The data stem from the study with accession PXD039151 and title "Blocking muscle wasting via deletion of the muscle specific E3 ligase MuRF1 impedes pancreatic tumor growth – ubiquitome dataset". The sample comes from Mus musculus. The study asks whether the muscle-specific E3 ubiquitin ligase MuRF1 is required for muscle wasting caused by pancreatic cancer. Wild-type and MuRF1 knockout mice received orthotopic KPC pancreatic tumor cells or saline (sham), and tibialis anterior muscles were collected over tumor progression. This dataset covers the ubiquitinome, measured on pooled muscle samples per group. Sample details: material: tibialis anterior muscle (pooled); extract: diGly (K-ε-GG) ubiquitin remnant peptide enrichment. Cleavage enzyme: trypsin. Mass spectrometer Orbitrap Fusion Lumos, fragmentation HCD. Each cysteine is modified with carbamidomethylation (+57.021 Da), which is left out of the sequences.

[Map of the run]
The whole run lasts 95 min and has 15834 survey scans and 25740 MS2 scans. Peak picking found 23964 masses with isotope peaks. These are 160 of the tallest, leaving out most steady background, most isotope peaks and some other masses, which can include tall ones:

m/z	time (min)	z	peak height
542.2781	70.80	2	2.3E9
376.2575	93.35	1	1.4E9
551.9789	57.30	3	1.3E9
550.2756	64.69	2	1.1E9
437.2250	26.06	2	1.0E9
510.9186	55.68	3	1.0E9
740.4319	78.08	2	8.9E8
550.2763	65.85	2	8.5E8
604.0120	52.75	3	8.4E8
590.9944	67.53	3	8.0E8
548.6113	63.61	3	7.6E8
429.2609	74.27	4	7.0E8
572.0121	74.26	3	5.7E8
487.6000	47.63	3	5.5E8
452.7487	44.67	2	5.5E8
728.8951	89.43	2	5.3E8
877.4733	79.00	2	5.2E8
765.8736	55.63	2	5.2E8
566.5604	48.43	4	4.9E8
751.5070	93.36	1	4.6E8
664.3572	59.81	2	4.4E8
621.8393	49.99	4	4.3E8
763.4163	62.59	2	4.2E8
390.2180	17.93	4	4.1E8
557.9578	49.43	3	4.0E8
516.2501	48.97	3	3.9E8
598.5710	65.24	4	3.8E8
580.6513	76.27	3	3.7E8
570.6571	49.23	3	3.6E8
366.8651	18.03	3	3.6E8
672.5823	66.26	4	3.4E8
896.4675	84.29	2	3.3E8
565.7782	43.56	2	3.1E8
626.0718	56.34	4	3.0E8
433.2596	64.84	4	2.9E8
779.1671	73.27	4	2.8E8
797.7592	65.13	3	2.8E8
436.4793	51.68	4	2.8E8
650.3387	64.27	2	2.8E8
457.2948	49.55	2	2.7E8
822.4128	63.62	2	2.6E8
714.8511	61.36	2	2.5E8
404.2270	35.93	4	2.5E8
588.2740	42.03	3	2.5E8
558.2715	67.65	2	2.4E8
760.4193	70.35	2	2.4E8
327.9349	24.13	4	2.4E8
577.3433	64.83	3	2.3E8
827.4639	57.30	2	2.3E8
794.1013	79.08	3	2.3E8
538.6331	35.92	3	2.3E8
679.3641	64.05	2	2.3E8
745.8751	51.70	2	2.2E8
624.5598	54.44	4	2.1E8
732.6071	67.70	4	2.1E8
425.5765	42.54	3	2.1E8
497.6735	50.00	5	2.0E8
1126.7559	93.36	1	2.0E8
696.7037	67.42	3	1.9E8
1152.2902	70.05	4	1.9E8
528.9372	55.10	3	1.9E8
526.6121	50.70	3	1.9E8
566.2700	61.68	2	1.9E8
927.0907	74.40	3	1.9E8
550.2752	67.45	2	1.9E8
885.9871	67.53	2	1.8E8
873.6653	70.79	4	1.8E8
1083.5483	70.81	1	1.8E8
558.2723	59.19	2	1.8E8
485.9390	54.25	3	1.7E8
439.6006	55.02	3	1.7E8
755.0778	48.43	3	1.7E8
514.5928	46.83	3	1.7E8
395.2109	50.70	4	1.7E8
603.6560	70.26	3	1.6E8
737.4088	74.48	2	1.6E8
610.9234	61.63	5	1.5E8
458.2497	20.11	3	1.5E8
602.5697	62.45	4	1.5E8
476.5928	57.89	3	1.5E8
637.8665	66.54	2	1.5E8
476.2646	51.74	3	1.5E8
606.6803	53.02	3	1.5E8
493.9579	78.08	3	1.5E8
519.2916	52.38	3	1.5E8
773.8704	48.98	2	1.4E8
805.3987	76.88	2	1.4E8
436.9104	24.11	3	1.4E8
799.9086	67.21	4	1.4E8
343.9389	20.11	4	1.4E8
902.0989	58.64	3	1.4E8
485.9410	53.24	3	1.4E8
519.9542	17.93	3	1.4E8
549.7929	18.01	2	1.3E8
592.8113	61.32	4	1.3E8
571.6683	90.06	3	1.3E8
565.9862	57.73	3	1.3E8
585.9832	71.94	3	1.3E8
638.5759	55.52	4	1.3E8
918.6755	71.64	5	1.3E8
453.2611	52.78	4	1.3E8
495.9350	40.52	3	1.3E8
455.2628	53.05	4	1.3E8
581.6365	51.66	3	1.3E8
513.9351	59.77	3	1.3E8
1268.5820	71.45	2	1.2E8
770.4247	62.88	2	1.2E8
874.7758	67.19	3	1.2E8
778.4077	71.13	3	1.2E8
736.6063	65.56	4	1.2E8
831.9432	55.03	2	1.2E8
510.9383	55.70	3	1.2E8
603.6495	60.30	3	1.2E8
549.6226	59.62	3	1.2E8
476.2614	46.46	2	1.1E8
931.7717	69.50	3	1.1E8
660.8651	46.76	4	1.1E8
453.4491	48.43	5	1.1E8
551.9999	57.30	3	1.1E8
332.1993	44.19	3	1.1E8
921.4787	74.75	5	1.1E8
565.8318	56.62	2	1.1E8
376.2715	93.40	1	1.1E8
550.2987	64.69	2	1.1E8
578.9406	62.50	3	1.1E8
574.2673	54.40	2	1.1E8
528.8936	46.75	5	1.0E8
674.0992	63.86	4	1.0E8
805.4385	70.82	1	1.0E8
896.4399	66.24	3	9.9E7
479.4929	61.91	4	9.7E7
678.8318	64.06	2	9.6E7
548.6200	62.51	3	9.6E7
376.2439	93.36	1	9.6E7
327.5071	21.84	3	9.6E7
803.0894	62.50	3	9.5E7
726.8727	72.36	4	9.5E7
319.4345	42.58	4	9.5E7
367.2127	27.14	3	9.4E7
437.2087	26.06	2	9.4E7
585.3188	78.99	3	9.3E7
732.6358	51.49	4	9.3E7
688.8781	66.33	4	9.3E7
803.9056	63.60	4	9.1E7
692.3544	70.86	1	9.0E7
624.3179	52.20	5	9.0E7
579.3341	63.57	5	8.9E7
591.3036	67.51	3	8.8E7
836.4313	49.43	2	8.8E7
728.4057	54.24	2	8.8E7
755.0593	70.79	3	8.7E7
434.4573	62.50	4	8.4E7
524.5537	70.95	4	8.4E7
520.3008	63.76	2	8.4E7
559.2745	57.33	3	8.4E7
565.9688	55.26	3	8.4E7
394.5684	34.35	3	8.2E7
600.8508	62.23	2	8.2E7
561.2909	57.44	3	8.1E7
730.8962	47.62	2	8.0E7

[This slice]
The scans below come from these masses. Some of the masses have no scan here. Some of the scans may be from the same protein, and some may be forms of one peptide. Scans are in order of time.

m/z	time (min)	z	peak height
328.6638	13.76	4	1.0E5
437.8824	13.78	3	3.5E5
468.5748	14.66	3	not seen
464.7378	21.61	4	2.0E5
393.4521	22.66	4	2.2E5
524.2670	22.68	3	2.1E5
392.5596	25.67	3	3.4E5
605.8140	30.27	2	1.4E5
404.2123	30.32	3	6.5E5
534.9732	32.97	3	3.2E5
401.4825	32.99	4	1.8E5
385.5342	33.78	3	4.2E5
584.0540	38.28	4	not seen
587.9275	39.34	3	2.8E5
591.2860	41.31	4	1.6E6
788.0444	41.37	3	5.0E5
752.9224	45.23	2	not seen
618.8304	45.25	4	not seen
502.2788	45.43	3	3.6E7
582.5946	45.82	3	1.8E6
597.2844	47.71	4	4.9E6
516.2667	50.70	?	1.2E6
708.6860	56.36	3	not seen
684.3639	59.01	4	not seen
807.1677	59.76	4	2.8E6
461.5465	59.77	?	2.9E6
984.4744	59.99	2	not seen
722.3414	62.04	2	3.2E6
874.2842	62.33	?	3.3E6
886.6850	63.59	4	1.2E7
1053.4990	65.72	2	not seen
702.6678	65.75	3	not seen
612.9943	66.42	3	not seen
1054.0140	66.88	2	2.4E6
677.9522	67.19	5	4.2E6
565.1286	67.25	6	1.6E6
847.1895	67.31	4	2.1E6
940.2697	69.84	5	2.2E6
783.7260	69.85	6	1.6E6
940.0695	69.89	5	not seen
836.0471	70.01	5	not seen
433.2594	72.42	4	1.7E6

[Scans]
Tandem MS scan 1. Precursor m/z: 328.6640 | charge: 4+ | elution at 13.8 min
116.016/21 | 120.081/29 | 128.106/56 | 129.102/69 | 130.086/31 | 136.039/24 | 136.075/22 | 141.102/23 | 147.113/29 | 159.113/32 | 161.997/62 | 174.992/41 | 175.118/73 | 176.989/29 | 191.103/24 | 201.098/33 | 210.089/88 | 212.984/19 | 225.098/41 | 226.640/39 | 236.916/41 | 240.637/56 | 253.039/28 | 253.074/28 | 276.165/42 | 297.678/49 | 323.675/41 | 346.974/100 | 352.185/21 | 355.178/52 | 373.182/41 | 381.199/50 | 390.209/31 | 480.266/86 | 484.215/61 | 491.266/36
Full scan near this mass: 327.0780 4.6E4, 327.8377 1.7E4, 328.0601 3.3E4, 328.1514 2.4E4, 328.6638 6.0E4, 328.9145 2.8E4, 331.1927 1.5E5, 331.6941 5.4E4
Proposed peptides:
#1 SHRVPCGQNTR	99%
Source protein: Titin (Ttn, A2ASS6)
Marked peaks:
- y1, 175.118
- b3^2, 191.103
- b2, 225.098
- b4^2, 240.637
- y2, 276.165
- y3-17, 373.182
- b3, 381.199
- y3, 390.209
- b4, 480.266

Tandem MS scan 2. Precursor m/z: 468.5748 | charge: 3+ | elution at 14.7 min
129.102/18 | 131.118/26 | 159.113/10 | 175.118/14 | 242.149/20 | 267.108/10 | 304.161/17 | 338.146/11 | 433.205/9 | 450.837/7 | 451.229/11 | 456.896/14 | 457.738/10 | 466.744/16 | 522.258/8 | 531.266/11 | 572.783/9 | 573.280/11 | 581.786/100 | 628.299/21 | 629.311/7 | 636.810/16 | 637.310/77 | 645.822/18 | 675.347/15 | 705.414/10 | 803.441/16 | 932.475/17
Proposed peptides:
#1 LQTEEKK(+114.04)EER	90%
#2 LQTEEK(+114.04)KEER	5%
These differ only in where the modification sits.
Source protein: Titin (Ttn, A2ASS6)
Marked peaks for the first candidate:
- y1, 175.118
- b2, 242.149
- y2, 304.161
- y3, 433.205
- y6-18^2, 457.738
- y6^2, 466.744
- y7-18^2, 522.258
- y7^2, 531.266
- y8-18^2, 572.783
- y8-17^2, 573.280
- y8^2, 581.786
- y9-18^2, 636.810
- y9-17^2, 637.310
- y9^2, 645.822
- y4, 675.347
- y5, 803.441
- y6, 932.475

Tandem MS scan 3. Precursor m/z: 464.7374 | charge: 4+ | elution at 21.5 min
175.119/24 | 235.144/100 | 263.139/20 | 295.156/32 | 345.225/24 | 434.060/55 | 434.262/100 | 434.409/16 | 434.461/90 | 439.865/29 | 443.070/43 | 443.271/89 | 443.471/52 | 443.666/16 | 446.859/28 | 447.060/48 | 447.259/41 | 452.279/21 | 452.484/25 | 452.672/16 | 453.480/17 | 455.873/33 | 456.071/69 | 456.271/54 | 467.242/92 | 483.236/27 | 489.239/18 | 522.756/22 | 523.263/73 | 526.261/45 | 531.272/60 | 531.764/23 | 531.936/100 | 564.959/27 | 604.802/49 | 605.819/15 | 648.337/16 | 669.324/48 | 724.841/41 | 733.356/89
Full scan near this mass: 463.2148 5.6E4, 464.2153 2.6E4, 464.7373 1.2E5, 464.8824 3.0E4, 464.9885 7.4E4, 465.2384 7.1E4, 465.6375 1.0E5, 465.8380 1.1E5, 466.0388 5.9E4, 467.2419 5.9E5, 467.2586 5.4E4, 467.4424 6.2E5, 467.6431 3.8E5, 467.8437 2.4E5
Proposed peptides:
#1 YVKQEFQSKEERER	99%
Source protein: Titin (Ttn, A2ASS6)
Marked peaks:
- y1, 175.119
- a2, 235.144
- b2, 263.139
- y4^2, 295.156
- y7^2, 467.242
- y11^3, 489.239
- y8-17^2, 522.756
- y8^2, 531.272
- y12^3, 531.936
- y13^3, 564.959
- y9^2, 604.802
- b5, 648.337
- y10^2, 669.324
- y11-17^2, 724.841
- y11^2, 733.356

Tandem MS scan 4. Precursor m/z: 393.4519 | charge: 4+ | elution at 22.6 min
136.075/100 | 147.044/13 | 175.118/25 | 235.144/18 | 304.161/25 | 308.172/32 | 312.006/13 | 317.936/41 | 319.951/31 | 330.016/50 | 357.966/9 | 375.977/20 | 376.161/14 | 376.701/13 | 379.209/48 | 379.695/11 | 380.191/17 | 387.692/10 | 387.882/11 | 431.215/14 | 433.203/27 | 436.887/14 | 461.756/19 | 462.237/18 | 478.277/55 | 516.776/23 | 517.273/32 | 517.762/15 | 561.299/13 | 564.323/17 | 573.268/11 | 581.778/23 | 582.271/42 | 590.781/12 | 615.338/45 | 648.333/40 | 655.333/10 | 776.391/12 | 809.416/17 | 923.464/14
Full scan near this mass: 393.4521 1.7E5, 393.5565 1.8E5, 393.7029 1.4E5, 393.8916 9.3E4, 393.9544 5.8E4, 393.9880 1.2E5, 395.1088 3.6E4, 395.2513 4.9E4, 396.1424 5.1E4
Relative to scan 3, this peptide measures about 285.14 Da lighter. Shared peaks include scan 3's b5 and y1. Shifted by that mass, divided by the ion's charge: scan 3's y11^2 to 590.781 (y9^2 here), y12^3 to 436.887 (y10^3 here).
Proposed peptides:
#1 YVKQEFQSKEER	99%
Source protein: Titin (Ttn, A2ASS6)
Marked peaks:
- Y immonium, 136.075
- y1, 175.118
- a2, 235.144
- y2, 304.161
- y6-18^2, 379.695
- y3, 433.203
- y10^3, 436.887
- b7^2, 462.237
- y4, 561.299
- y9-18^2, 581.778
- y9-17^2, 582.271
- y9^2, 590.781
- b5, 648.333
- y6, 776.391
- b7, 923.464
Probably co-isolated: KQLGHHVGFR, charge 3, m/z 393.56; its peaks: y3 379.209, y4 478.277, b5 564.323, y5 615.338, y7 809.416

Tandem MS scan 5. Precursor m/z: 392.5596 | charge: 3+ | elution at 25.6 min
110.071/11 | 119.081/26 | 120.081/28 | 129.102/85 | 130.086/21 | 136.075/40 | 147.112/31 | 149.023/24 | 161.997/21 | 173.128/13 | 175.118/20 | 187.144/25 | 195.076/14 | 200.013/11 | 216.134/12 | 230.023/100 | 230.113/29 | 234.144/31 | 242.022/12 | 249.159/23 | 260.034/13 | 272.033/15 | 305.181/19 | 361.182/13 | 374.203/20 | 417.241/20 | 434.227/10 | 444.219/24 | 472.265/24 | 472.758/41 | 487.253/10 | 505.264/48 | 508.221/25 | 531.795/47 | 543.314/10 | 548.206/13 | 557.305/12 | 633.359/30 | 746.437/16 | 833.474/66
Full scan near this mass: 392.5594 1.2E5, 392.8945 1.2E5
Proposed peptides:
#1 ITQSLKAEASK	99%
Source protein: Titin (Ttn, A2ASS6)
Marked peaks:
- y1-18, 129.102
- y1-17, 130.086
- y1, 147.112
- a2, 187.144
- y2-18, 216.134
- int TQ, 230.113
- y2, 234.144
- y3, 305.181
- y8^2, 417.241
- y4, 434.227
- y9-18^2, 472.265
- y9-17^2, 472.758
- y5-18, 487.253
- y5, 505.264
- y10^2, 531.795
- b5, 543.314
- y6, 633.359
- y7, 746.437
- y8, 833.474

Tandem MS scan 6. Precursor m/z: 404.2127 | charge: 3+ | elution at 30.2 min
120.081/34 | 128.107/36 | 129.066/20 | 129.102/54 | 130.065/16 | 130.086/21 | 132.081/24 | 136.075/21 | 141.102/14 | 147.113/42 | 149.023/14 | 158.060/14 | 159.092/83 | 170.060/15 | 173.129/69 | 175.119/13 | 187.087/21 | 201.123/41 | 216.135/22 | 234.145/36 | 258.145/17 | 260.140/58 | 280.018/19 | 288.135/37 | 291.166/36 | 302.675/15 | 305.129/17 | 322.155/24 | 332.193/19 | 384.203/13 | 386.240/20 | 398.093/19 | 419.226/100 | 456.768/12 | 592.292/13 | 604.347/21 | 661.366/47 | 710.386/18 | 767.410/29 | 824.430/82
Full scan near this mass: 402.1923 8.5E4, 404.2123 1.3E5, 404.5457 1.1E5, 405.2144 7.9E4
Proposed peptides:
#1 VTWYK(+114.04)SGQK	99%
Source protein: Titin (Ttn, A2ASS6)
Marked peaks:
- y1-18, 129.102
- y1-17, 130.086
- Y immonium, 136.075
- y1, 147.113
- W immonium, 159.092
- a2, 173.129
- b2, 201.123
- y2-17, 258.145
- int TW-28, 260.140
- int TW, 288.135
- y3, 332.193
- y4, 419.226
- int WYK(+114.04), 592.292
- y5, 661.366
- y6, 824.430

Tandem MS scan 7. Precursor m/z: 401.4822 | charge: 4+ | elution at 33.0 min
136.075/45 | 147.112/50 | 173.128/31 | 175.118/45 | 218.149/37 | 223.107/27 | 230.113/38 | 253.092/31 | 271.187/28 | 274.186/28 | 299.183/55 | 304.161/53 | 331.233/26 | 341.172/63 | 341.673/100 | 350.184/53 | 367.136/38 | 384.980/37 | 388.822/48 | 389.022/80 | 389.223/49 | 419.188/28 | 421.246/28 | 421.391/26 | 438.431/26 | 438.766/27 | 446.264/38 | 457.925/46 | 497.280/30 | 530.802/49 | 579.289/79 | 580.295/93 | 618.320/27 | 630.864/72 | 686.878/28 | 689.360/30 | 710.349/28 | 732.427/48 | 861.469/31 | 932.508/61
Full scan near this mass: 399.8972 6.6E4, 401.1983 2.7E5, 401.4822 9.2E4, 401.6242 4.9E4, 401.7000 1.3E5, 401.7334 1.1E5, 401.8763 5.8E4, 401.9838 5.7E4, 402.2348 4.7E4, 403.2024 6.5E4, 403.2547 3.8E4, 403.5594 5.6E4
Against scan 5, this peptide measures about 427.24 Da heavier. Shared peaks include that scan's y1. Shifted by that mass, divided by the ion's charge: scan 5's y3 to 732.427 (y7 here), y4 to 861.469 (y8 here), y5 to 932.508 (y9 here), y8^2 to 630.864 (y12^2 here).
Proposed peptides:
#1 ITQSLKAEASKDIAK	99%
Source protein: Titin (Ttn, A2ASS6)
Marked peaks:
- y1, 147.112
- y2, 218.149
- y3, 331.233
- y4, 446.264
- y14^3, 497.280
- y10^2, 530.802
- y12^2, 630.864
- y7, 732.427
- y8, 861.469
- y9, 932.508

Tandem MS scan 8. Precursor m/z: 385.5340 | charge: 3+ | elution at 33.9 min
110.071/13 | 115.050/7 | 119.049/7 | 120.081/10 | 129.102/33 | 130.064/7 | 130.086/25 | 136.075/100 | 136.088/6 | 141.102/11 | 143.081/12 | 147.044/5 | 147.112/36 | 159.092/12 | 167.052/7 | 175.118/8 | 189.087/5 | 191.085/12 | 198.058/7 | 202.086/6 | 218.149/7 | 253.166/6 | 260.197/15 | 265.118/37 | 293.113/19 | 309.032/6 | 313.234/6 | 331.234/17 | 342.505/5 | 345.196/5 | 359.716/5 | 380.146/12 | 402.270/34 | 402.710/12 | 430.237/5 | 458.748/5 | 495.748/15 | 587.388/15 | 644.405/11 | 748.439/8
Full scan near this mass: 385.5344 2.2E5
Proposed peptides:
#1 YESMK(+114.04)AALK	99%
Source protein: Titin (Ttn, A2ASS6)
Marked peaks:
- y1-18, 129.102
- y1-17, 130.086
- Y immonium, 136.075
- int AA, 143.081
- y1, 147.112
- y2, 260.197
- a2, 265.118
- b2, 293.113
- y3, 331.234
- b3, 380.146
- y4, 402.270
- y5, 644.405

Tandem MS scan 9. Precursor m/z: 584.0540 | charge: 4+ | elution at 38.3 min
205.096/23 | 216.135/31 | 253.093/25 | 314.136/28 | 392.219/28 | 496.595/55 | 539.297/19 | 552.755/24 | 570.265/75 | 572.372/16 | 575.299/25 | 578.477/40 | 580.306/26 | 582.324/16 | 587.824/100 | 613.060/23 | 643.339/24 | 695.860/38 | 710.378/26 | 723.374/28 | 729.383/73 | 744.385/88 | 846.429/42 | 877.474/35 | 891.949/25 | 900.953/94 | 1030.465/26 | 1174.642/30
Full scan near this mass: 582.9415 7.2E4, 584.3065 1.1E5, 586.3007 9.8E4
Proposed peptides:
#1 FGLSKPSEPSEPTVTKEDKTR	90%
Source protein: Titin (Ttn, A2ASS6)
Marked peaks:
- b2, 205.096
- int SK, 216.135
- int PSE, 314.136
- y10^3, 392.219
- y13^3, 496.595
- y9^2, 539.297
- y10^2, 587.824
- y11-18^2, 643.339
- y12^2, 695.860
- y19^3, 710.378
- y20^3, 729.383
- y13^2, 744.385
- b8, 846.429
- y7, 877.474
- y16-18^2, 891.949
- y16^2, 900.953
- y10, 1174.642

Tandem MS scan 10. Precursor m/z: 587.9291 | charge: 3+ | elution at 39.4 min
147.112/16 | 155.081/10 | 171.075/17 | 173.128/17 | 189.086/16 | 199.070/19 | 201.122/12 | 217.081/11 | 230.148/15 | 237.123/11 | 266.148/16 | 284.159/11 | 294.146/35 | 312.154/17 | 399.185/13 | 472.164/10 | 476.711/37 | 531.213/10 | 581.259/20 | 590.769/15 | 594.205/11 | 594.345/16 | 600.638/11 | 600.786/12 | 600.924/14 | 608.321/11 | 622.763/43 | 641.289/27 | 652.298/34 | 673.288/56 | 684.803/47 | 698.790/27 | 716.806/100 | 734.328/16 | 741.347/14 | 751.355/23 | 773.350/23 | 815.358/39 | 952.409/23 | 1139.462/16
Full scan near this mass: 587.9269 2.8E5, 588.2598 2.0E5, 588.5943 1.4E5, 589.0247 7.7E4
Proposed peptides:
#1 ESLSTYEHYASAEM(+15.99)K	99%
Source protein: Titin (Ttn, A2ASS6)
Marked peaks:
- y1, 147.112
- int SL-28, 173.128
- a2, 189.086
- b2-18, 199.070
- int SL, 201.122
- b2, 217.081
- y2-64, 230.148
- y2, 294.146
- b3-18, 312.154
- b4-18, 399.185
- y8^2, 476.711
- y5, 581.259
- y10-64^2, 590.769
- y10^2, 622.763
- y11-64^2, 641.289
- y6, 652.298
- y11^2, 673.288
- y12-64^2, 684.803
- y12^2, 716.806
- y13-64^2, 741.347
- y7-64, 751.355
- y13^2, 773.350
- y7, 815.358
- y8, 952.409

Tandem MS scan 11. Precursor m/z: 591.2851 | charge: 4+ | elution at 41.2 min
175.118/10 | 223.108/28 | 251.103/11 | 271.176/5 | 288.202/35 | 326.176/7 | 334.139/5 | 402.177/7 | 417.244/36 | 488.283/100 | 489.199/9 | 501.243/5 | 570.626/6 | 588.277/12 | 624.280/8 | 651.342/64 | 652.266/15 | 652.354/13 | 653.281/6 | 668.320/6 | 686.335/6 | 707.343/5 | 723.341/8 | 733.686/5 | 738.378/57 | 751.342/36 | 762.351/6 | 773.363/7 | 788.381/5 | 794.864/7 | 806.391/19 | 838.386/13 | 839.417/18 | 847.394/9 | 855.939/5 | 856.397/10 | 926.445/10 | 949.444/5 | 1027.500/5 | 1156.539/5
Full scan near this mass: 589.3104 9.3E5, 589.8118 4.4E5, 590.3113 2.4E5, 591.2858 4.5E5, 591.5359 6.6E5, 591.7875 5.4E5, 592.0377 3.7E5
Proposed peptides:
#1 YSTYHVPTKEETSTSYAELR	99%
Source protein: Titin (Ttn, A2ASS6)
Marked peaks:
- y1, 175.118
- a2, 223.108
- b2, 251.103
- y2-17, 271.176
- y2, 288.202
- y5^2, 326.176
- b3-18, 334.139
- int TYH, 402.177
- y3, 417.244
- y4, 488.283
- int TYHV, 501.243
- y5, 651.342
- b5, 652.266
- b11^2, 668.320
- int PTKEET, 686.335
- y12^2, 707.343
- a6, 723.341
- y19^3, 733.686
- y6, 738.378
- b6, 751.342
- b13^2, 762.351
- y14^2, 806.391
- y7, 839.417
- b15-18^2, 847.394
- y15^2, 855.939
- b15^2, 856.397
- y8, 926.445
- b8, 949.444
- y9, 1027.500
- y10, 1156.539

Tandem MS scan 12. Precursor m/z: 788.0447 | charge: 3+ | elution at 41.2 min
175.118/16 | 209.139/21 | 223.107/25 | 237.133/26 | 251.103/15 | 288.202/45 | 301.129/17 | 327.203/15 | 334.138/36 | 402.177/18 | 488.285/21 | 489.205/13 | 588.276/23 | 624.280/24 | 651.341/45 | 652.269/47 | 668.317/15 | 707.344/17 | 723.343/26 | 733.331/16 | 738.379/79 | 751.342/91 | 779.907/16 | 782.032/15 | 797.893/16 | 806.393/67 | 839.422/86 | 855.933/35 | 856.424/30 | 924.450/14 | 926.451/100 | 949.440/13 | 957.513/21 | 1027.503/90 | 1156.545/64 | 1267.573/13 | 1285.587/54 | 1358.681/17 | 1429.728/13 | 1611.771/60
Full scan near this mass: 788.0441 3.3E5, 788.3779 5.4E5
Same neutral mass as scan 11, in a different charge state and at about the same time. Shared peaks include scan 11's y6, y7, y8, y9, y10, y12^2, y14^2 and y15^2.
Proposed peptides:
#1 YSTYHVPTKEETSTSYAELR	99%
Source protein: Titin (Ttn, A2ASS6)
Marked peaks:
- y1, 175.118
- int HV-28, 209.139
- a2, 223.107
- int HV, 237.133
- b2, 251.103
- y2, 288.202
- int YH, 301.129
- int PTK, 327.203
- b3-18, 334.138
- int TYH, 402.177
- y4, 488.285
- int STYH, 489.205
- a5, 624.280
- y5, 651.341
- b5, 652.269
- b11^2, 668.317
- y12^2, 707.344
- a6, 723.343
- b6-18, 733.331
- y6, 738.379
- b6, 751.342
- prec-18^3, 782.032
- y14-17^2, 797.893
- y14^2, 806.393
- y7, 839.422
- y15^2, 855.933
- y16^2, 924.450
- y8, 926.451
- b8, 949.440
- y9, 1027.503
- y10, 1156.545
- y11-18, 1267.573
- y11, 1285.587
- y14, 1611.771

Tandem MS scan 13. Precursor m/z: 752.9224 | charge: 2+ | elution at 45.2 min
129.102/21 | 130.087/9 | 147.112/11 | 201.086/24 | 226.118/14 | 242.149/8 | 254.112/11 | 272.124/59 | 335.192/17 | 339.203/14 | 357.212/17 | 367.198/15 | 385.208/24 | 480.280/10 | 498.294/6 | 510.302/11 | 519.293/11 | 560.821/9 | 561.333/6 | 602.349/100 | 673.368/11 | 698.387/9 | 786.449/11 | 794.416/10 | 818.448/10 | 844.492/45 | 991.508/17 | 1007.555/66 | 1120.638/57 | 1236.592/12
Proposed peptides:
#1 EAAILYK(+114.04)PAVSTK	99%
Source protein: Titin (Ttn, A2ASS6)
Marked peaks:
- y1-18, 129.102
- y1-17, 130.087
- y1, 147.112
- b2, 201.086
- b3-18, 254.112
- b3, 272.124
- y3, 335.192
- a4, 357.212
- b4-18, 367.198
- b4, 385.208
- b5-18, 480.280
- b5, 498.294
- int K(+114.04)PAV, 510.302
- int LYK(+114.04), 519.293
- y9^2, 560.821
- y6, 602.349
- y7, 844.492
- y8, 1007.555
- y9, 1120.638

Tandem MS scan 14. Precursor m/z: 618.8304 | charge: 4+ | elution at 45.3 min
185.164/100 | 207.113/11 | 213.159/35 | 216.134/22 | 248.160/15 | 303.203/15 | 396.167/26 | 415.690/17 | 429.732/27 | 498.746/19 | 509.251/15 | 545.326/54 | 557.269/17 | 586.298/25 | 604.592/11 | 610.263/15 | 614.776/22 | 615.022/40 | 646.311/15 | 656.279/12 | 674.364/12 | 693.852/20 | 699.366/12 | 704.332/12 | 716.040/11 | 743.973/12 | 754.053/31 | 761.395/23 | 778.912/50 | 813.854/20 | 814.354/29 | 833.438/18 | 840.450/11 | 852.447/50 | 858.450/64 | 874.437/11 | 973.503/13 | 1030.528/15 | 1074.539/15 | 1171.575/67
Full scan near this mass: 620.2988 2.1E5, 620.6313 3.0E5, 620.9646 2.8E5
Proposed peptides:
#1 VIAENK(+114.04)FGLSKPSEPSEPTVTK	99%
Source protein: Titin (Ttn, A2ASS6)
Marked peaks:
- a2, 185.164
- b2, 213.159
- int SK, 216.134
- y2, 248.160
- y8^2, 429.732
- y5, 545.326
- y11^2, 586.298
- y6, 674.364
- y13^2, 693.852
- y20^3, 754.053
- y7, 761.395
- y15^2, 778.912
- y8-18, 840.450
- y16^2, 852.447
- y8, 858.450
- b8, 973.503
- y18^2, 1030.528
- y10, 1074.539
- y11, 1171.575

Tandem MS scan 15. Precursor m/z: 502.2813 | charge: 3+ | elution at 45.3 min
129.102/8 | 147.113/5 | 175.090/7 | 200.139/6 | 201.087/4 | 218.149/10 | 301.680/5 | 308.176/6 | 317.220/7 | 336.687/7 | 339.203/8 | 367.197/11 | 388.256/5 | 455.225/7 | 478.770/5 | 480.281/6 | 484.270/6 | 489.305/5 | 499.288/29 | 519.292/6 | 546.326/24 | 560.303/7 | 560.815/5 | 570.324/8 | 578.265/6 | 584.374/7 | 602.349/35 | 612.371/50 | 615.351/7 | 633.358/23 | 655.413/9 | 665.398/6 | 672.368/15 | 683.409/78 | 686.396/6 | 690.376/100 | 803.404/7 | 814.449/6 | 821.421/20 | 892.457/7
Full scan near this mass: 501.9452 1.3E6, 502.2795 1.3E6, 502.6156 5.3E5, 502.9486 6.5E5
Proposed peptides:
#1 KAEIGIAMGSGTAVAK as its M+1 isotope	90%
Source protein: Sarcoplasmic/endoplasmic reticulum calcium ATPase 1 (Atp2a1, Q8R429) (or a close relative)
Marked peaks:
- y1-18, 129.102
- y1, 147.113
- b2, 200.139
- int AE, 201.087
- y2, 218.149
- y7-18^2, 308.176
- y3, 317.220
- y8-18^2, 336.687
- y4, 388.256
- y5, 489.305
- b5, 499.288
- y6, 546.326
- a6, 584.374
- b6, 612.371
- y7-18, 615.351
- y7, 633.358
- a7, 655.413
- b7-18, 665.398
- y8-18, 672.368
- b7, 683.409
- y8, 690.376
- y9-18, 803.404
- b8, 814.449
- y9, 821.421
- y10, 892.457

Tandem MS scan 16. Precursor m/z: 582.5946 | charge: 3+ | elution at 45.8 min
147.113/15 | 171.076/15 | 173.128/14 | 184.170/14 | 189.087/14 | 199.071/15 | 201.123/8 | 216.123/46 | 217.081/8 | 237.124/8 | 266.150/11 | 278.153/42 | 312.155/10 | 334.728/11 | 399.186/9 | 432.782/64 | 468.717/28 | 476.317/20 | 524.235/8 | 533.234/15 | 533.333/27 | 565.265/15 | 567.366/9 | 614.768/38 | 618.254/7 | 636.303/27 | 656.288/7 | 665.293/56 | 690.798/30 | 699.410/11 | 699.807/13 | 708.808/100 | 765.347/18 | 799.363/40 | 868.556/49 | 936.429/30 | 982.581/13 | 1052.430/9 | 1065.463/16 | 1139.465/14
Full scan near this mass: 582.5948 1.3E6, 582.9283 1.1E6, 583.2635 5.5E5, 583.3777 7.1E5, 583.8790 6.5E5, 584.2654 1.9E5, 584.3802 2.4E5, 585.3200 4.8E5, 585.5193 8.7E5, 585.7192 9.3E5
Against scan 10, this peptide measures about 16.00 Da lighter. Recurring here: that scan's b2 and y1. Moved by the same mass, divided by the ion's charge: scan 10's y5 to 565.265, y6 to 636.303, y7 to 799.363, y8^2 to 468.717, y10^2 to 614.768.
Proposed peptides:
#1 ESLSTYEHYASAEMK	99%
Source protein: Titin (Ttn, A2ASS6)
Marked peaks:
- y1, 147.113
- int SL-28, 173.128
- a2, 189.087
- b2-18, 199.071
- int SL, 201.123
- b2, 217.081
- y2, 278.153
- b3-18, 312.155
- b4-18, 399.186
- y8^2, 468.717
- y9-18^2, 524.235
- y9^2, 533.234
- y5, 565.265
- y10^2, 614.768
- y6, 636.303
- y11-18^2, 656.288
- y11^2, 665.293
- y12-18^2, 699.807
- y12^2, 708.808
- y13^2, 765.347
- y7, 799.363
- y8, 936.429
- y9, 1065.463

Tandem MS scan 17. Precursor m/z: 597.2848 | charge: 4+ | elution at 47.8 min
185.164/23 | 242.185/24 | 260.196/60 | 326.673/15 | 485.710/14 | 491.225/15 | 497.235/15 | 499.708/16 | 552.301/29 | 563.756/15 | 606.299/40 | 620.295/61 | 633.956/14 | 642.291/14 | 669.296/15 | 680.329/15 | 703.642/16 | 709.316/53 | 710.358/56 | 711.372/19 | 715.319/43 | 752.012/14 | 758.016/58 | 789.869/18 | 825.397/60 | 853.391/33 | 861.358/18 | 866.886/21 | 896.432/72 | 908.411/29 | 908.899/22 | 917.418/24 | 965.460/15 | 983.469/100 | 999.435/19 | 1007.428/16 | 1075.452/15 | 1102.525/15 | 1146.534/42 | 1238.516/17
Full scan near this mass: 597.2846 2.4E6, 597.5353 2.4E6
Proposed peptides:
#1 LKEN(+0.98)GHFQFHYSADGTYELK as its M+1 isotope	90%
Source protein: Titin (Ttn, A2ASS6)
Marked peaks:
- b2, 242.185
- y2, 260.196
- b12^3, 497.235
- y4, 552.301
- b10^2, 620.295
- y16^3, 633.956
- y11^2, 642.291
- b6, 680.329
- b18^3, 709.316
- y6, 710.358
- y18^3, 715.319
- y19^3, 758.016
- y7, 825.397
- y14^2, 853.391
- b15^2, 866.886
- y8, 896.432
- b16-18^2, 908.411
- b16-17^2, 908.899
- b16^2, 917.418
- y9-18, 965.460
- y9, 983.469
- y17-17^2, 999.435
- b9, 1102.525
- y10, 1146.534

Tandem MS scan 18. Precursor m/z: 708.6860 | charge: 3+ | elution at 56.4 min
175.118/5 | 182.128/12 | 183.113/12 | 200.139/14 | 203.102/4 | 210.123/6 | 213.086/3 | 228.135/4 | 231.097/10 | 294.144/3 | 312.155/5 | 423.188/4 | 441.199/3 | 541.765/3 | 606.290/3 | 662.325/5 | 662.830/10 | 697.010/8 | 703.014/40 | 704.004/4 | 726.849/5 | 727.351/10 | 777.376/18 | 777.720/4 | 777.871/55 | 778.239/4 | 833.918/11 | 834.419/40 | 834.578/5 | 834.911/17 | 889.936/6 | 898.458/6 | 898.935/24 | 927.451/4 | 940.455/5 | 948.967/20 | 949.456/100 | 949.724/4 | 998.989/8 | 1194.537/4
Proposed peptides:
#1 QVTEITEIEEEYEISRR	90%
Source protein: Titin (Ttn, A2ASS6)
Marked peaks:
- y1, 175.118
- a2, 200.139
- b2-18, 210.123
- b2, 228.135
- b3-17, 312.155
- b4-17, 441.199
- y10^2, 662.325
- prec-17^3, 703.014
- y11^2, 726.849
- y12^2, 777.376
- y13^2, 833.918
- y14-17^2, 889.936
- y15-17^2, 940.455
- y15^2, 948.967

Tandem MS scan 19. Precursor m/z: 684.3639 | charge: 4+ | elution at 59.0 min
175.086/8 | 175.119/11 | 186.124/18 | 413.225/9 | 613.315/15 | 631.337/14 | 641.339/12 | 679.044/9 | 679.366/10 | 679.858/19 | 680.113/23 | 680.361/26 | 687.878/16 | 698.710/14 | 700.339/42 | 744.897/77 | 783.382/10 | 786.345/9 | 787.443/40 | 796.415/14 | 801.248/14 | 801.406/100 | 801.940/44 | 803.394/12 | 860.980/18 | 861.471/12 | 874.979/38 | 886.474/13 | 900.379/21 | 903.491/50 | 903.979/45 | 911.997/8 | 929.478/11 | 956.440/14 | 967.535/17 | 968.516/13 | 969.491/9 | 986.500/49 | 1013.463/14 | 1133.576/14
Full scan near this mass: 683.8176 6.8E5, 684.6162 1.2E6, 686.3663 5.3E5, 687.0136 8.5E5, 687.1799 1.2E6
Proposed peptides:
#1 VGQARETRYTVINLFGKTSYQFR	99%
Source protein: Titin (Ttn, A2ASS6)
Marked peaks:
- y1, 175.119
- int GK, 186.124
- int GQAR, 413.225
- y4, 613.315
- b11^2, 631.337
- b6, 641.339
- b18^3, 679.044
- b12-17^2, 679.366
- prec-18^4, 679.858
- prec-17^4, 680.113
- prec-17^4+i, 680.361
- b12^2, 687.878
- y17^3, 698.710
- y5, 700.339
- b13^2, 744.897
- y6-18, 783.382
- b15^2, 874.979
- b16^2, 903.491
- y7, 929.478
- b17^2, 967.535
- y8-17, 969.491
- y8, 986.500
- y9, 1133.576

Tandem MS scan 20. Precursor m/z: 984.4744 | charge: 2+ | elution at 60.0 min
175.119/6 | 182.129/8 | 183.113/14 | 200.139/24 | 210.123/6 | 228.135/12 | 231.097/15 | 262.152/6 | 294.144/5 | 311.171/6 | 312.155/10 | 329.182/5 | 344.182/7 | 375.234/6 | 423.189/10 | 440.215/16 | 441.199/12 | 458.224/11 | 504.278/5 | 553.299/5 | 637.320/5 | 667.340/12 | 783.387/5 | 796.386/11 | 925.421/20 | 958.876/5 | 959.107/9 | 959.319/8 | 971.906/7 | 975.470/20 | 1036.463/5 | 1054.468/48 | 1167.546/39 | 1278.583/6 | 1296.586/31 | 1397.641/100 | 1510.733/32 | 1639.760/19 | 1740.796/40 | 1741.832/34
Proposed peptides:
#1 QVTEITEIEEEYEISR	99%
Source protein: Titin (Ttn, A2ASS6)
Marked peaks:
- y1, 175.119
- a2, 200.139
- b2-18, 210.123
- b2, 228.135
- int TE, 231.097
- y2, 262.152
- b3-18, 311.171
- b3-17, 312.155
- b3, 329.182
- int TEI, 344.182
- y3, 375.234
- b4-18, 440.215
- b4-17, 441.199
- b4, 458.224
- y4, 504.278
- b5-18, 553.299
- y5, 667.340
- b7-18, 783.387
- y6, 796.386
- y7, 925.421
- prec-18^2, 975.470
- y8-18, 1036.463
- y8, 1054.468
- y9, 1167.546
- y10-18, 1278.583
- y10, 1296.586
- y11, 1397.641
- y12, 1510.733
- y13, 1639.760
- y14, 1740.796

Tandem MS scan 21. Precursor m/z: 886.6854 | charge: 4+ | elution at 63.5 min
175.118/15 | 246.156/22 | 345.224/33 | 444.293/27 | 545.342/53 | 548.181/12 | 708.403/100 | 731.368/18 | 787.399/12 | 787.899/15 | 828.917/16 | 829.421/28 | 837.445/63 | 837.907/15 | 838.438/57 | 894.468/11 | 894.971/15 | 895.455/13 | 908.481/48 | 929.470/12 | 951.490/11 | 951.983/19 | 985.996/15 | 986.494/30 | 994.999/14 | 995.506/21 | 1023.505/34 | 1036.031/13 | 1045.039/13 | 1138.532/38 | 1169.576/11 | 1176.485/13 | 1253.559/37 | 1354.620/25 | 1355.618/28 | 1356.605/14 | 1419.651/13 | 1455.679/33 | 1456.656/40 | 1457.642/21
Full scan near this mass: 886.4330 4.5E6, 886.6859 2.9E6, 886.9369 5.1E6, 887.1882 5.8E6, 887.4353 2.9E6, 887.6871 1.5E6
Proposed peptides:
#1 KYTFESDKGLYQLTINSVTTDDDAEYTVVAR as its M+1 isotope	90%
Source protein: Titin (Ttn, A2ASS6)
Marked peaks:
- y1, 175.118
- y2, 246.156
- y3, 345.224
- y4, 444.293
- y5, 545.342
- y6, 708.403
- b13^2, 787.399
- b13^2+i, 787.899
- b14-18^2, 828.917
- b14-17^2, 829.421
- y7, 837.445
- b14^2, 837.907
- b15^2, 894.468
- b15^2+i, 894.971
- y8, 908.481
- b16^2, 951.490
- b17-18^2, 985.996
- b17-17^2, 986.494
- b17^2, 994.999
- b17^2+i, 995.506
- y9, 1023.505
- b18-17^2, 1036.031
- y10, 1138.532
- b10, 1169.576
- y11, 1253.559
- y12, 1354.620
- y12+i, 1355.618
- y13, 1455.679

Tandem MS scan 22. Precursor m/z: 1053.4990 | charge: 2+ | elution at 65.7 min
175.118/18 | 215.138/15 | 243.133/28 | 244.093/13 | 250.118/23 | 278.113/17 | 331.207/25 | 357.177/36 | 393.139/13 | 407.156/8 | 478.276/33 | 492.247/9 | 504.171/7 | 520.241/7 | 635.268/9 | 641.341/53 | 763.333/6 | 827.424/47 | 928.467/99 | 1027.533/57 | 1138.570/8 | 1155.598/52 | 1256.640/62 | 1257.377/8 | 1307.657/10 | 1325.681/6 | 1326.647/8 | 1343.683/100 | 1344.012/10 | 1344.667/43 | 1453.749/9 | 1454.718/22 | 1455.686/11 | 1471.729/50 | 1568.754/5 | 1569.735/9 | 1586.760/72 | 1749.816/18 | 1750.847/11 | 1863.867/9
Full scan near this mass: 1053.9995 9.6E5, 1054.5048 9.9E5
Proposed peptides:
#1 IENYDQSTQVTWYFGVR	99%
Source protein: Titin (Ttn, A2ASS6)
Marked peaks:
- y1, 175.118
- a2, 215.138
- b2, 243.133
- int EN, 244.093
- int NY-28, 250.118
- int NY, 278.113
- y3, 331.207
- b3, 357.177
- int NYD, 393.139
- int ENY, 407.156
- y4, 478.276
- a4, 492.247
- b4, 520.241
- b5, 635.268
- y5, 641.341
- b6, 763.333
- y6, 827.424
- y7, 928.467
- y8, 1027.533
- y9-17, 1138.570
- y9, 1155.598
- y10, 1256.640
- y11-18, 1325.681
- y11-17, 1326.647
- y11, 1343.683
- y12-17, 1454.718
- y12, 1471.729
- y13-18, 1568.754
- y13-17, 1569.735
- y13, 1586.760
- y14, 1749.816
- y15, 1863.867

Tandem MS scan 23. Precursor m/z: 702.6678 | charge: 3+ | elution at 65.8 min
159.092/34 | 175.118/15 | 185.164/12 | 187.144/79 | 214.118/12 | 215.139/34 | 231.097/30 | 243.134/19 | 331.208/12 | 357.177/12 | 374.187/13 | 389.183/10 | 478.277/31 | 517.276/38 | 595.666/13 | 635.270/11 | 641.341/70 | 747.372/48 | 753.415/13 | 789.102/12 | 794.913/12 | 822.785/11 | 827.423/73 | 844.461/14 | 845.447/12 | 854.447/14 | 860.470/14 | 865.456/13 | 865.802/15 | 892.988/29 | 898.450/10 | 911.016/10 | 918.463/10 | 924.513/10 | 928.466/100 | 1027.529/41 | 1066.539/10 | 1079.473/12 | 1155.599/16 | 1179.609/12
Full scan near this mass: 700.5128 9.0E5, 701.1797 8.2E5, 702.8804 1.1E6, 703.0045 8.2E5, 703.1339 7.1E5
Same neutral mass as scan 22, at another charge and at about the same time. Recurring here: scan 22's y1, y3, y4, y5, y6, y7, y8 and y9.
Proposed peptides:
#1 IENYDQSTQVTWYFGVR	99%
Source protein: Titin (Ttn, A2ASS6)
Marked peaks:
- W immonium, 159.092
- y1, 175.118
- a2, 215.139
- b2, 243.134
- y3, 331.208
- b3, 357.177
- y4, 478.277
- b5, 635.270
- y5, 641.341
- y6, 827.423
- y7, 928.466
- y8, 1027.529
- b9, 1079.473
- y9, 1155.599

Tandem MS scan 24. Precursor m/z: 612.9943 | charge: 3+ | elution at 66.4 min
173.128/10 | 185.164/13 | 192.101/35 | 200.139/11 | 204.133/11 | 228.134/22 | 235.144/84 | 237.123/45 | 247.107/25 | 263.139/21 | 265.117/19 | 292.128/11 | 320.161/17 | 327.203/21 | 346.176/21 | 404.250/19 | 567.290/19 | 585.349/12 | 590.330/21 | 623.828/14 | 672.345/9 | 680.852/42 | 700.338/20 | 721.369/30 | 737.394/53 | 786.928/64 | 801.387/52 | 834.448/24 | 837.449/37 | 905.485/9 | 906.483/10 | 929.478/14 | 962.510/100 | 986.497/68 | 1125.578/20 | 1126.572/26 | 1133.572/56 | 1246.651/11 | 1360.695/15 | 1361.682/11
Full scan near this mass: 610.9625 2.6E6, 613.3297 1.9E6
Compared with scan 19, the neutral mass is about 897.47 Da lighter. The peaks in common include that scan's y5, y7, y8 and y9.
Proposed peptides:
#1 YTVINLFGKTSYQFR	99%
Source protein: Titin (Ttn, A2ASS6)
Marked peaks:
- int IN-28, 200.139
- int IN, 228.134
- a2, 237.123
- b2-18, 247.107
- b2, 265.117
- int YQ, 292.128
- int VIN, 327.203
- b3-18, 346.176
- y9^2, 567.290
- y10^2, 623.828
- y11-17^2, 672.345
- y11^2, 680.852
- y5, 700.338
- y12^2, 737.394
- y13^2, 786.928
- y6, 801.387
- y14^2, 837.449
- y7, 929.478
- y8, 986.497
- y9, 1133.572
- y10, 1246.651
- y11, 1360.695

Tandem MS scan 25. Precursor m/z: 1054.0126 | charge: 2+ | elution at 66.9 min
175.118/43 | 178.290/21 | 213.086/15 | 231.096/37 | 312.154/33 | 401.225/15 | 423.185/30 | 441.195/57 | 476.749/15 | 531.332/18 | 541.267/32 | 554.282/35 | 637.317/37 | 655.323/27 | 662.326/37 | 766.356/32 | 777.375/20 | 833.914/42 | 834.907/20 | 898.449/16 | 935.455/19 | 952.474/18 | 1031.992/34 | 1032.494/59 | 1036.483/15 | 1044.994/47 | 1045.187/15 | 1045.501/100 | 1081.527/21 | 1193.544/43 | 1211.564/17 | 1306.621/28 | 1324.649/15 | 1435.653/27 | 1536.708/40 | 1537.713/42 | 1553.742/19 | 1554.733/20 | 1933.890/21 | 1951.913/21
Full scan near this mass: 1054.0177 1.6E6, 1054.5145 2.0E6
Compared with scan 18, this peptide measures about 17.03 Da lighter. The peaks in common include scan 18's y1, y10^2, y12^2 and y13^2.
Proposed peptides:
#1 (-17.03)-QVTEITEIEEEYEISRR	99%
Source protein: Titin (Ttn, A2ASS6)
Marked peaks:
- y1, 175.118
- int TE-18, 213.086
- int TE, 231.096
- b3, 312.154
- y3-17, 401.225
- b4-18, 423.185
- b4, 441.195
- y4, 531.332
- y8^2, 541.267
- b5, 554.282
- b6-18, 637.317
- b6, 655.323
- y10^2, 662.326
- b7-18, 766.356
- y12^2, 777.375
- y13^2, 833.914
- y14^2, 898.449
- y7-17, 935.455
- y7, 952.474
- prec-18^2, 1044.994
- prec-17^2, 1045.501
- y8, 1081.527
- y9-17, 1193.544
- y10-17, 1306.621
- y11-17, 1435.653
- y12-17, 1536.708
- y12-17+i, 1537.713
- y12, 1553.742
- y12+i, 1554.733

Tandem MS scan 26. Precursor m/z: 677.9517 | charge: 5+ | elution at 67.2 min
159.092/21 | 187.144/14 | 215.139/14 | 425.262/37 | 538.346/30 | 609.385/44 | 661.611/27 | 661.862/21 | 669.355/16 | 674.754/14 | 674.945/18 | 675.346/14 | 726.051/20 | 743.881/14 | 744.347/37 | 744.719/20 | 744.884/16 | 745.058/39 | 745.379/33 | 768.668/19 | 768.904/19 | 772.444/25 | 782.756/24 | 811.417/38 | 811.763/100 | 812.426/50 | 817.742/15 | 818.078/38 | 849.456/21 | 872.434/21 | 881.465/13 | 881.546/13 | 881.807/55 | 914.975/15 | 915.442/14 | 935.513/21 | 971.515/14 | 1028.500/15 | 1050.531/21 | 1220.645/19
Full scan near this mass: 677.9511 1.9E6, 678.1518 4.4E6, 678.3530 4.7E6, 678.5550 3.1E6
Proposed peptides:
#1 WEKDGQPLSLGPHIEIVHEGLDYYALHIR	90%
Source protein: Titin (Ttn, A2ASS6)
Marked peaks:
- W immonium, 159.092
- y3, 425.262
- y4, 538.346
- y5, 609.385
- y11^2, 675.346
- y12^2, 743.881
- y19^3, 744.719
- y19^3+i, 745.058
- y6, 772.444
- y21^3, 811.417
- b22^3, 817.742
- b22^3+i, 818.078
- y23^3, 881.465
- y7, 935.513
- y8, 1050.531
- y10, 1220.645

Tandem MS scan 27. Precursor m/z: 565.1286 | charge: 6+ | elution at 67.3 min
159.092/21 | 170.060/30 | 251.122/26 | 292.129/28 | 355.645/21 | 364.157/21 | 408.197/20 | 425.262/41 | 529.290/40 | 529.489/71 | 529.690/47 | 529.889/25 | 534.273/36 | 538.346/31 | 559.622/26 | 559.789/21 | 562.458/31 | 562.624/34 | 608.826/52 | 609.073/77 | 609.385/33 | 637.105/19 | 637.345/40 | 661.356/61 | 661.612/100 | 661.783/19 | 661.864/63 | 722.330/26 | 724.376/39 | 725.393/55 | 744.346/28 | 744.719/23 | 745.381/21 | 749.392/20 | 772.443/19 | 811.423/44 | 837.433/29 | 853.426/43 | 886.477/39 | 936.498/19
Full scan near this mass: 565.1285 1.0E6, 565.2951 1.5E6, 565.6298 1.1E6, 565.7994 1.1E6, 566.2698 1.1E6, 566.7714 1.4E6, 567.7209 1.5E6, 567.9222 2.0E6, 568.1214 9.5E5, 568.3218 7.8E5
Same neutral mass as scan 26, at another charge and at about the same time. The peaks in common include that scan's y3, y4, y5, y6, y19^3 and y21^3.
Proposed peptides:
#1 WEKDGQPLSLGPHIEIVHEGLDYYALHIR	90%
Source protein: Titin (Ttn, A2ASS6)
Marked peaks:
- W immonium, 159.092
- b6-17^2, 364.157
- y3, 425.262
- y4, 538.346
- y5, 609.385
- b6, 744.346
- y19^3, 744.719
- y6, 772.443
- y21^3, 811.423

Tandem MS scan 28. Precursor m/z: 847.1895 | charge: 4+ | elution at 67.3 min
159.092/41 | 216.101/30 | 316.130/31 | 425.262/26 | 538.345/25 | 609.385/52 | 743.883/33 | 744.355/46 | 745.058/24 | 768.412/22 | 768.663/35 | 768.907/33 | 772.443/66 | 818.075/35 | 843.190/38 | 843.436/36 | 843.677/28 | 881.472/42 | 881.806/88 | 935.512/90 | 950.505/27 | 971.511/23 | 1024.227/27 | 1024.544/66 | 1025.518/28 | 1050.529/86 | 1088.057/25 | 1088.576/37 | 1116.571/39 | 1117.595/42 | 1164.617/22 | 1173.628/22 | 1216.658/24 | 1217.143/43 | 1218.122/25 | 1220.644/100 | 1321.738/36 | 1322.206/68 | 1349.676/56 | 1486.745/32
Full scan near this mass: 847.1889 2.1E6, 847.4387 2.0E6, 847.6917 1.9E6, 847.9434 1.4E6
Same neutral mass as scan 27, in a different charge state and at about the same time. Shared peaks include scan 27's y3, y4, y5 and y6.
Proposed peptides:
#1 WEKDGQPLSLGPHIEIVHEGLDYYALHIR	99%
Source protein: Titin (Ttn, A2ASS6)
Marked peaks:
- W immonium, 159.092
- b2, 316.130
- y3, 425.262
- y4, 538.345
- y5, 609.385
- y12^2, 743.883
- y27^4, 768.412
- y27^4+i, 768.663
- y27^4+2i, 768.907
- y6, 772.443
- y23^3, 881.472
- y23^3+i, 881.806
- y7, 935.512
- b17^2, 950.505
- y27^3, 1024.227
- y8, 1050.529
- y18^2, 1088.057
- y19^2, 1116.571
- y20-17^2, 1164.617
- y21^2, 1216.658
- y10, 1220.644
- y11, 1349.676
- y12, 1486.745

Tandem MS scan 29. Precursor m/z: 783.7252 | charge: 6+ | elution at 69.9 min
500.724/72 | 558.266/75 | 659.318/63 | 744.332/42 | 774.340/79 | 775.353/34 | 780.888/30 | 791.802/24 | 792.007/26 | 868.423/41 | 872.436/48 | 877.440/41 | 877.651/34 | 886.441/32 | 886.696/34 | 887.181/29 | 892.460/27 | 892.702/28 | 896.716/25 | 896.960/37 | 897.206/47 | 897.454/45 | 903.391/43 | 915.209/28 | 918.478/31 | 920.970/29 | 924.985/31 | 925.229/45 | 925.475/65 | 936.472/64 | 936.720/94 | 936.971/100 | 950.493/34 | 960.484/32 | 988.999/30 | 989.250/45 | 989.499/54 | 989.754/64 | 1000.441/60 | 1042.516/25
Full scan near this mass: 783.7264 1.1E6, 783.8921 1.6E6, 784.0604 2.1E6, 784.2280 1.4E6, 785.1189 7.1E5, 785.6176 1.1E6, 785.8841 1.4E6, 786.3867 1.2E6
Proposed peptides:
#1 WEKDGQPLSLGPHIEIVHEGLDYYALHIRDTLPEDTGYYR as its M+1 isotope	60%
Source protein: Titin (Ttn, A2ASS6), if the peptide is right
Marked peaks:
- y8^2, 500.724
- y4, 558.266
- y5, 659.318
- b6, 744.332
- y6, 774.340
- y14^2, 868.423
- b16-17^2, 892.460
- y7, 903.391
- b8-18, 936.472
- b17^2, 950.493
- y16^2, 960.484
- y8, 1000.441

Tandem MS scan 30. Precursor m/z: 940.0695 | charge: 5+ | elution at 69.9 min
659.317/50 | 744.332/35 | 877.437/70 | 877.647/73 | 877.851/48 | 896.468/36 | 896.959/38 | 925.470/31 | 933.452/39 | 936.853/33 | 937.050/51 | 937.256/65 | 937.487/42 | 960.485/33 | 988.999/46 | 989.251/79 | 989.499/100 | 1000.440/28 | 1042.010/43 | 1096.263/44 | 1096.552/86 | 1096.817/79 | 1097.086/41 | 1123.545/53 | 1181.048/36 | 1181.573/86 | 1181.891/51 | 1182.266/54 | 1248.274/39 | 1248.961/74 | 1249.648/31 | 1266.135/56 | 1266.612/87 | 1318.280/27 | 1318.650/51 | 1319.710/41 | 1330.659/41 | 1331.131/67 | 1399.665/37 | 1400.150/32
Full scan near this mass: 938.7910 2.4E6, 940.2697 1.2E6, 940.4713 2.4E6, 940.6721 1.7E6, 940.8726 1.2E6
Against scan 27, the neutral mass is about 1310.58 Da heavier. The peaks in common include scan 27's b6. Moved by the same mass, divided by the ion's charge: that scan's y19^3 to 1181.573 (y30^3 here), y21^3 to 1248.274 (y32^3 here).
Proposed peptides:
#1 WEKDGQPLSLGPHIEIVHEGLDYYALHIRDTLPEDTGYYR	90%
Source protein: Titin (Ttn, A2ASS6)
Marked peaks:
- y5, 659.317
- b6, 744.332
- y16^2, 960.485
- y8, 1000.440
- y17^2, 1042.010
- y18^2, 1123.545
- y19^2, 1181.048
- y30^3, 1181.573
- y32^3, 1248.274
- y21^2, 1266.135
- y22^2, 1330.659

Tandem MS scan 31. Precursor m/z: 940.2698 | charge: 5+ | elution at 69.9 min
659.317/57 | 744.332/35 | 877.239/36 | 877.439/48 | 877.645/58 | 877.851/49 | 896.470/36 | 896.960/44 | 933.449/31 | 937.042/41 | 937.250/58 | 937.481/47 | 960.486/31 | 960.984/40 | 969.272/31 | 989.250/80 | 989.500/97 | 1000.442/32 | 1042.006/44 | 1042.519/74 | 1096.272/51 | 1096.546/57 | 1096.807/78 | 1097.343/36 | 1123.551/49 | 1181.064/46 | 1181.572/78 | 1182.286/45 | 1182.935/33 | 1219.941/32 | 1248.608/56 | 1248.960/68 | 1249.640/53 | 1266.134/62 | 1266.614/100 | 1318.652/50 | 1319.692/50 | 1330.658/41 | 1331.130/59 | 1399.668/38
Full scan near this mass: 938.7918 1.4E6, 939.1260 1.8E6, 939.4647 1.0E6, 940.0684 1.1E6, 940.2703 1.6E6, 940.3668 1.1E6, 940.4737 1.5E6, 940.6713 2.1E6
Proposed peptides:
#1 WEKDGQPLSLGPHIEIVHEGLDYYALHIRDTLPEDTGYYR as its M+1 isotope	90%
Source protein: Titin (Ttn, A2ASS6)
Marked peaks:
- y5, 659.317
- b6, 744.332
- y16^2, 960.486
- y16^2+i, 960.984
- y8, 1000.442
- y18^2, 1123.551
- y19^2, 1181.064
- y19^2+i, 1181.572

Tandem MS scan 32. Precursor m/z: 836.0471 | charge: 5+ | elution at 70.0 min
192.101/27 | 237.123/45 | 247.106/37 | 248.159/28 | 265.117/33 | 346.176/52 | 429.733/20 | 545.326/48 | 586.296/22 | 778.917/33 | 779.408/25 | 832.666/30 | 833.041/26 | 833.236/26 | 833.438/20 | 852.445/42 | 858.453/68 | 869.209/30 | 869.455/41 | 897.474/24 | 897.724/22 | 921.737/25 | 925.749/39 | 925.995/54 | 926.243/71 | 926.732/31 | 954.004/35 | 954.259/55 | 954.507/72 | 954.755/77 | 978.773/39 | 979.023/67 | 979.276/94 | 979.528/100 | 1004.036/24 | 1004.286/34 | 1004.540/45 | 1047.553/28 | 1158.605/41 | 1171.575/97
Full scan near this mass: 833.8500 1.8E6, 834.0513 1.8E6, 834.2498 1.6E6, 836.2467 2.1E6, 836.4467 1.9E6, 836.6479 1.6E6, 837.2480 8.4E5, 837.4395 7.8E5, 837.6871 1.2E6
Compared with scan 14, this peptide measures about 1703.91 Da heavier. The peaks in common include that scan's y2, y5, y8, y8^2, y11, y11^2, y15^2 and y16^2.
Proposed peptides:
#1 YTVINLFGKTSYQFRVIAENKFGLSKPSEPSEPTVTK	60%
Source protein: Titin (Ttn, A2ASS6), if the peptide is right
Marked peaks:
- a2, 237.123
- b2-18, 247.106
- y2, 248.159
- b2, 265.117
- b3-18, 346.176
- y8^2, 429.733
- y5, 545.326
- y11^2, 586.296
- y15^2, 778.917
- y16^2, 852.445
- y8, 858.453
- y28^3, 1047.553
- y11, 1171.575

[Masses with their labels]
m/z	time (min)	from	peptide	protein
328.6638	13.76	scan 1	SHRVPCGQNTR	Ttn
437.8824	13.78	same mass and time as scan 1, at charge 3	SHRVPCGQNTR	Ttn
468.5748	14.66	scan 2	LQTEEKK(+114.04)EER (site uncertain)	Ttn
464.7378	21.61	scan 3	YVKQEFQSKEERER	Ttn
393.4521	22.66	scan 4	YVKQEFQSKEER	Ttn
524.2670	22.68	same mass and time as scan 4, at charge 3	YVKQEFQSKEER	Ttn
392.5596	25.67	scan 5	ITQSLKAEASK	Ttn
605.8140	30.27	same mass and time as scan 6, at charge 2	VTWYK(+114.04)SGQK	Ttn
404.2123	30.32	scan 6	VTWYK(+114.04)SGQK	Ttn
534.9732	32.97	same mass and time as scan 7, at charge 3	ITQSLKAEASKDIAK	Ttn
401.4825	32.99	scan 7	ITQSLKAEASKDIAK	Ttn
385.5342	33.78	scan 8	YESMK(+114.04)AALK	Ttn
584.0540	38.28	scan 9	FGLSKPSEPSEPTVTKEDKTR	Ttn
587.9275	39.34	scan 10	ESLSTYEHYASAEM(+15.99)K	Ttn
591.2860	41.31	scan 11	YSTYHVPTKEETSTSYAELR	Ttn
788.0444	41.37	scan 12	YSTYHVPTKEETSTSYAELR	Ttn
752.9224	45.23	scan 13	EAAILYK(+114.04)PAVSTK	Ttn
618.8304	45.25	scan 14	VIAENK(+114.04)FGLSKPSEPSEPTVTK	Ttn
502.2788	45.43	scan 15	KAEIGIAMGSGTAVAK as its M+1 isotope	Atp2a1 (or a close relative)
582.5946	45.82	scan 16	ESLSTYEHYASAEMK	Ttn
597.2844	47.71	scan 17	LKEN(+0.98)GHFQFHYSADGTYELK as its M+1 isotope	Ttn
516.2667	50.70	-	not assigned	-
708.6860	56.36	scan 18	QVTEITEIEEEYEISRR	Ttn
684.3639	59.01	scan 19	VGQARETRYTVINLFGKTSYQFR	Ttn
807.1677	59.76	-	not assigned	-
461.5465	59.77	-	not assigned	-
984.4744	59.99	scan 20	QVTEITEIEEEYEISR	Ttn
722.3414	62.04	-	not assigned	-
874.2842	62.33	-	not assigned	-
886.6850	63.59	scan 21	KYTFESDKGLYQLTINSVTTDDDAEYTVVAR as its M+1 isotope	Ttn
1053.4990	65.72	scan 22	IENYDQSTQVTWYFGVR	Ttn
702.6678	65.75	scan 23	IENYDQSTQVTWYFGVR	Ttn
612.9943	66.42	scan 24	YTVINLFGKTSYQFR	Ttn
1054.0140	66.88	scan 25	(-17.03)-QVTEITEIEEEYEISRR	Ttn
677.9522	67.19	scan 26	WEKDGQPLSLGPHIEIVHEGLDYYALHIR	Ttn
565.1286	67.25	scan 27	WEKDGQPLSLGPHIEIVHEGLDYYALHIR	Ttn
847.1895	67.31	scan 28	WEKDGQPLSLGPHIEIVHEGLDYYALHIR	Ttn
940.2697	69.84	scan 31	WEKDGQPLSLGPHIEIVHEGLDYYALHIRDTLPEDTGYYR as its M+1 isotope	Ttn
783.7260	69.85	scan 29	WEKDGQPLSLGPHIEIVHEGLDYYALHIRDTLPEDTGYYR as its M+1 isotope (uncertain)	Ttn, if the peptide is right
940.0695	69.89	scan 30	WEKDGQPLSLGPHIEIVHEGLDYYALHIRDTLPEDTGYYR	Ttn
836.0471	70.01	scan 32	YTVINLFGKTSYQFRVIAENKFGLSKPSEPSEPTVTK (uncertain)	Ttn, if the peptide is right
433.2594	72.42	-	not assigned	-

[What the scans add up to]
- Scans 1, 2, 3, 4, 5, 6, 7, 8, 9, 10, 11, 12, 13, 14, 16, 17, 18, 19, 20, 21, 22, 23, 24, 25, 26, 27, 28, 30 and 31: 22 peptides of Titin (Ttn, A2ASS6). These scans cover residues 32960-33009, 33380-33396, 33509-33517, 33526-33556, 33616-33655, 33678-33691, 33725-33737, 33745-33754, 33949-33968, 34029-34045, 34132-34140, 34171-34181, 34312-34326, 34509-34523 and 34547-34566 of its 35213 residues. Scans 29 and 32 may belong here too.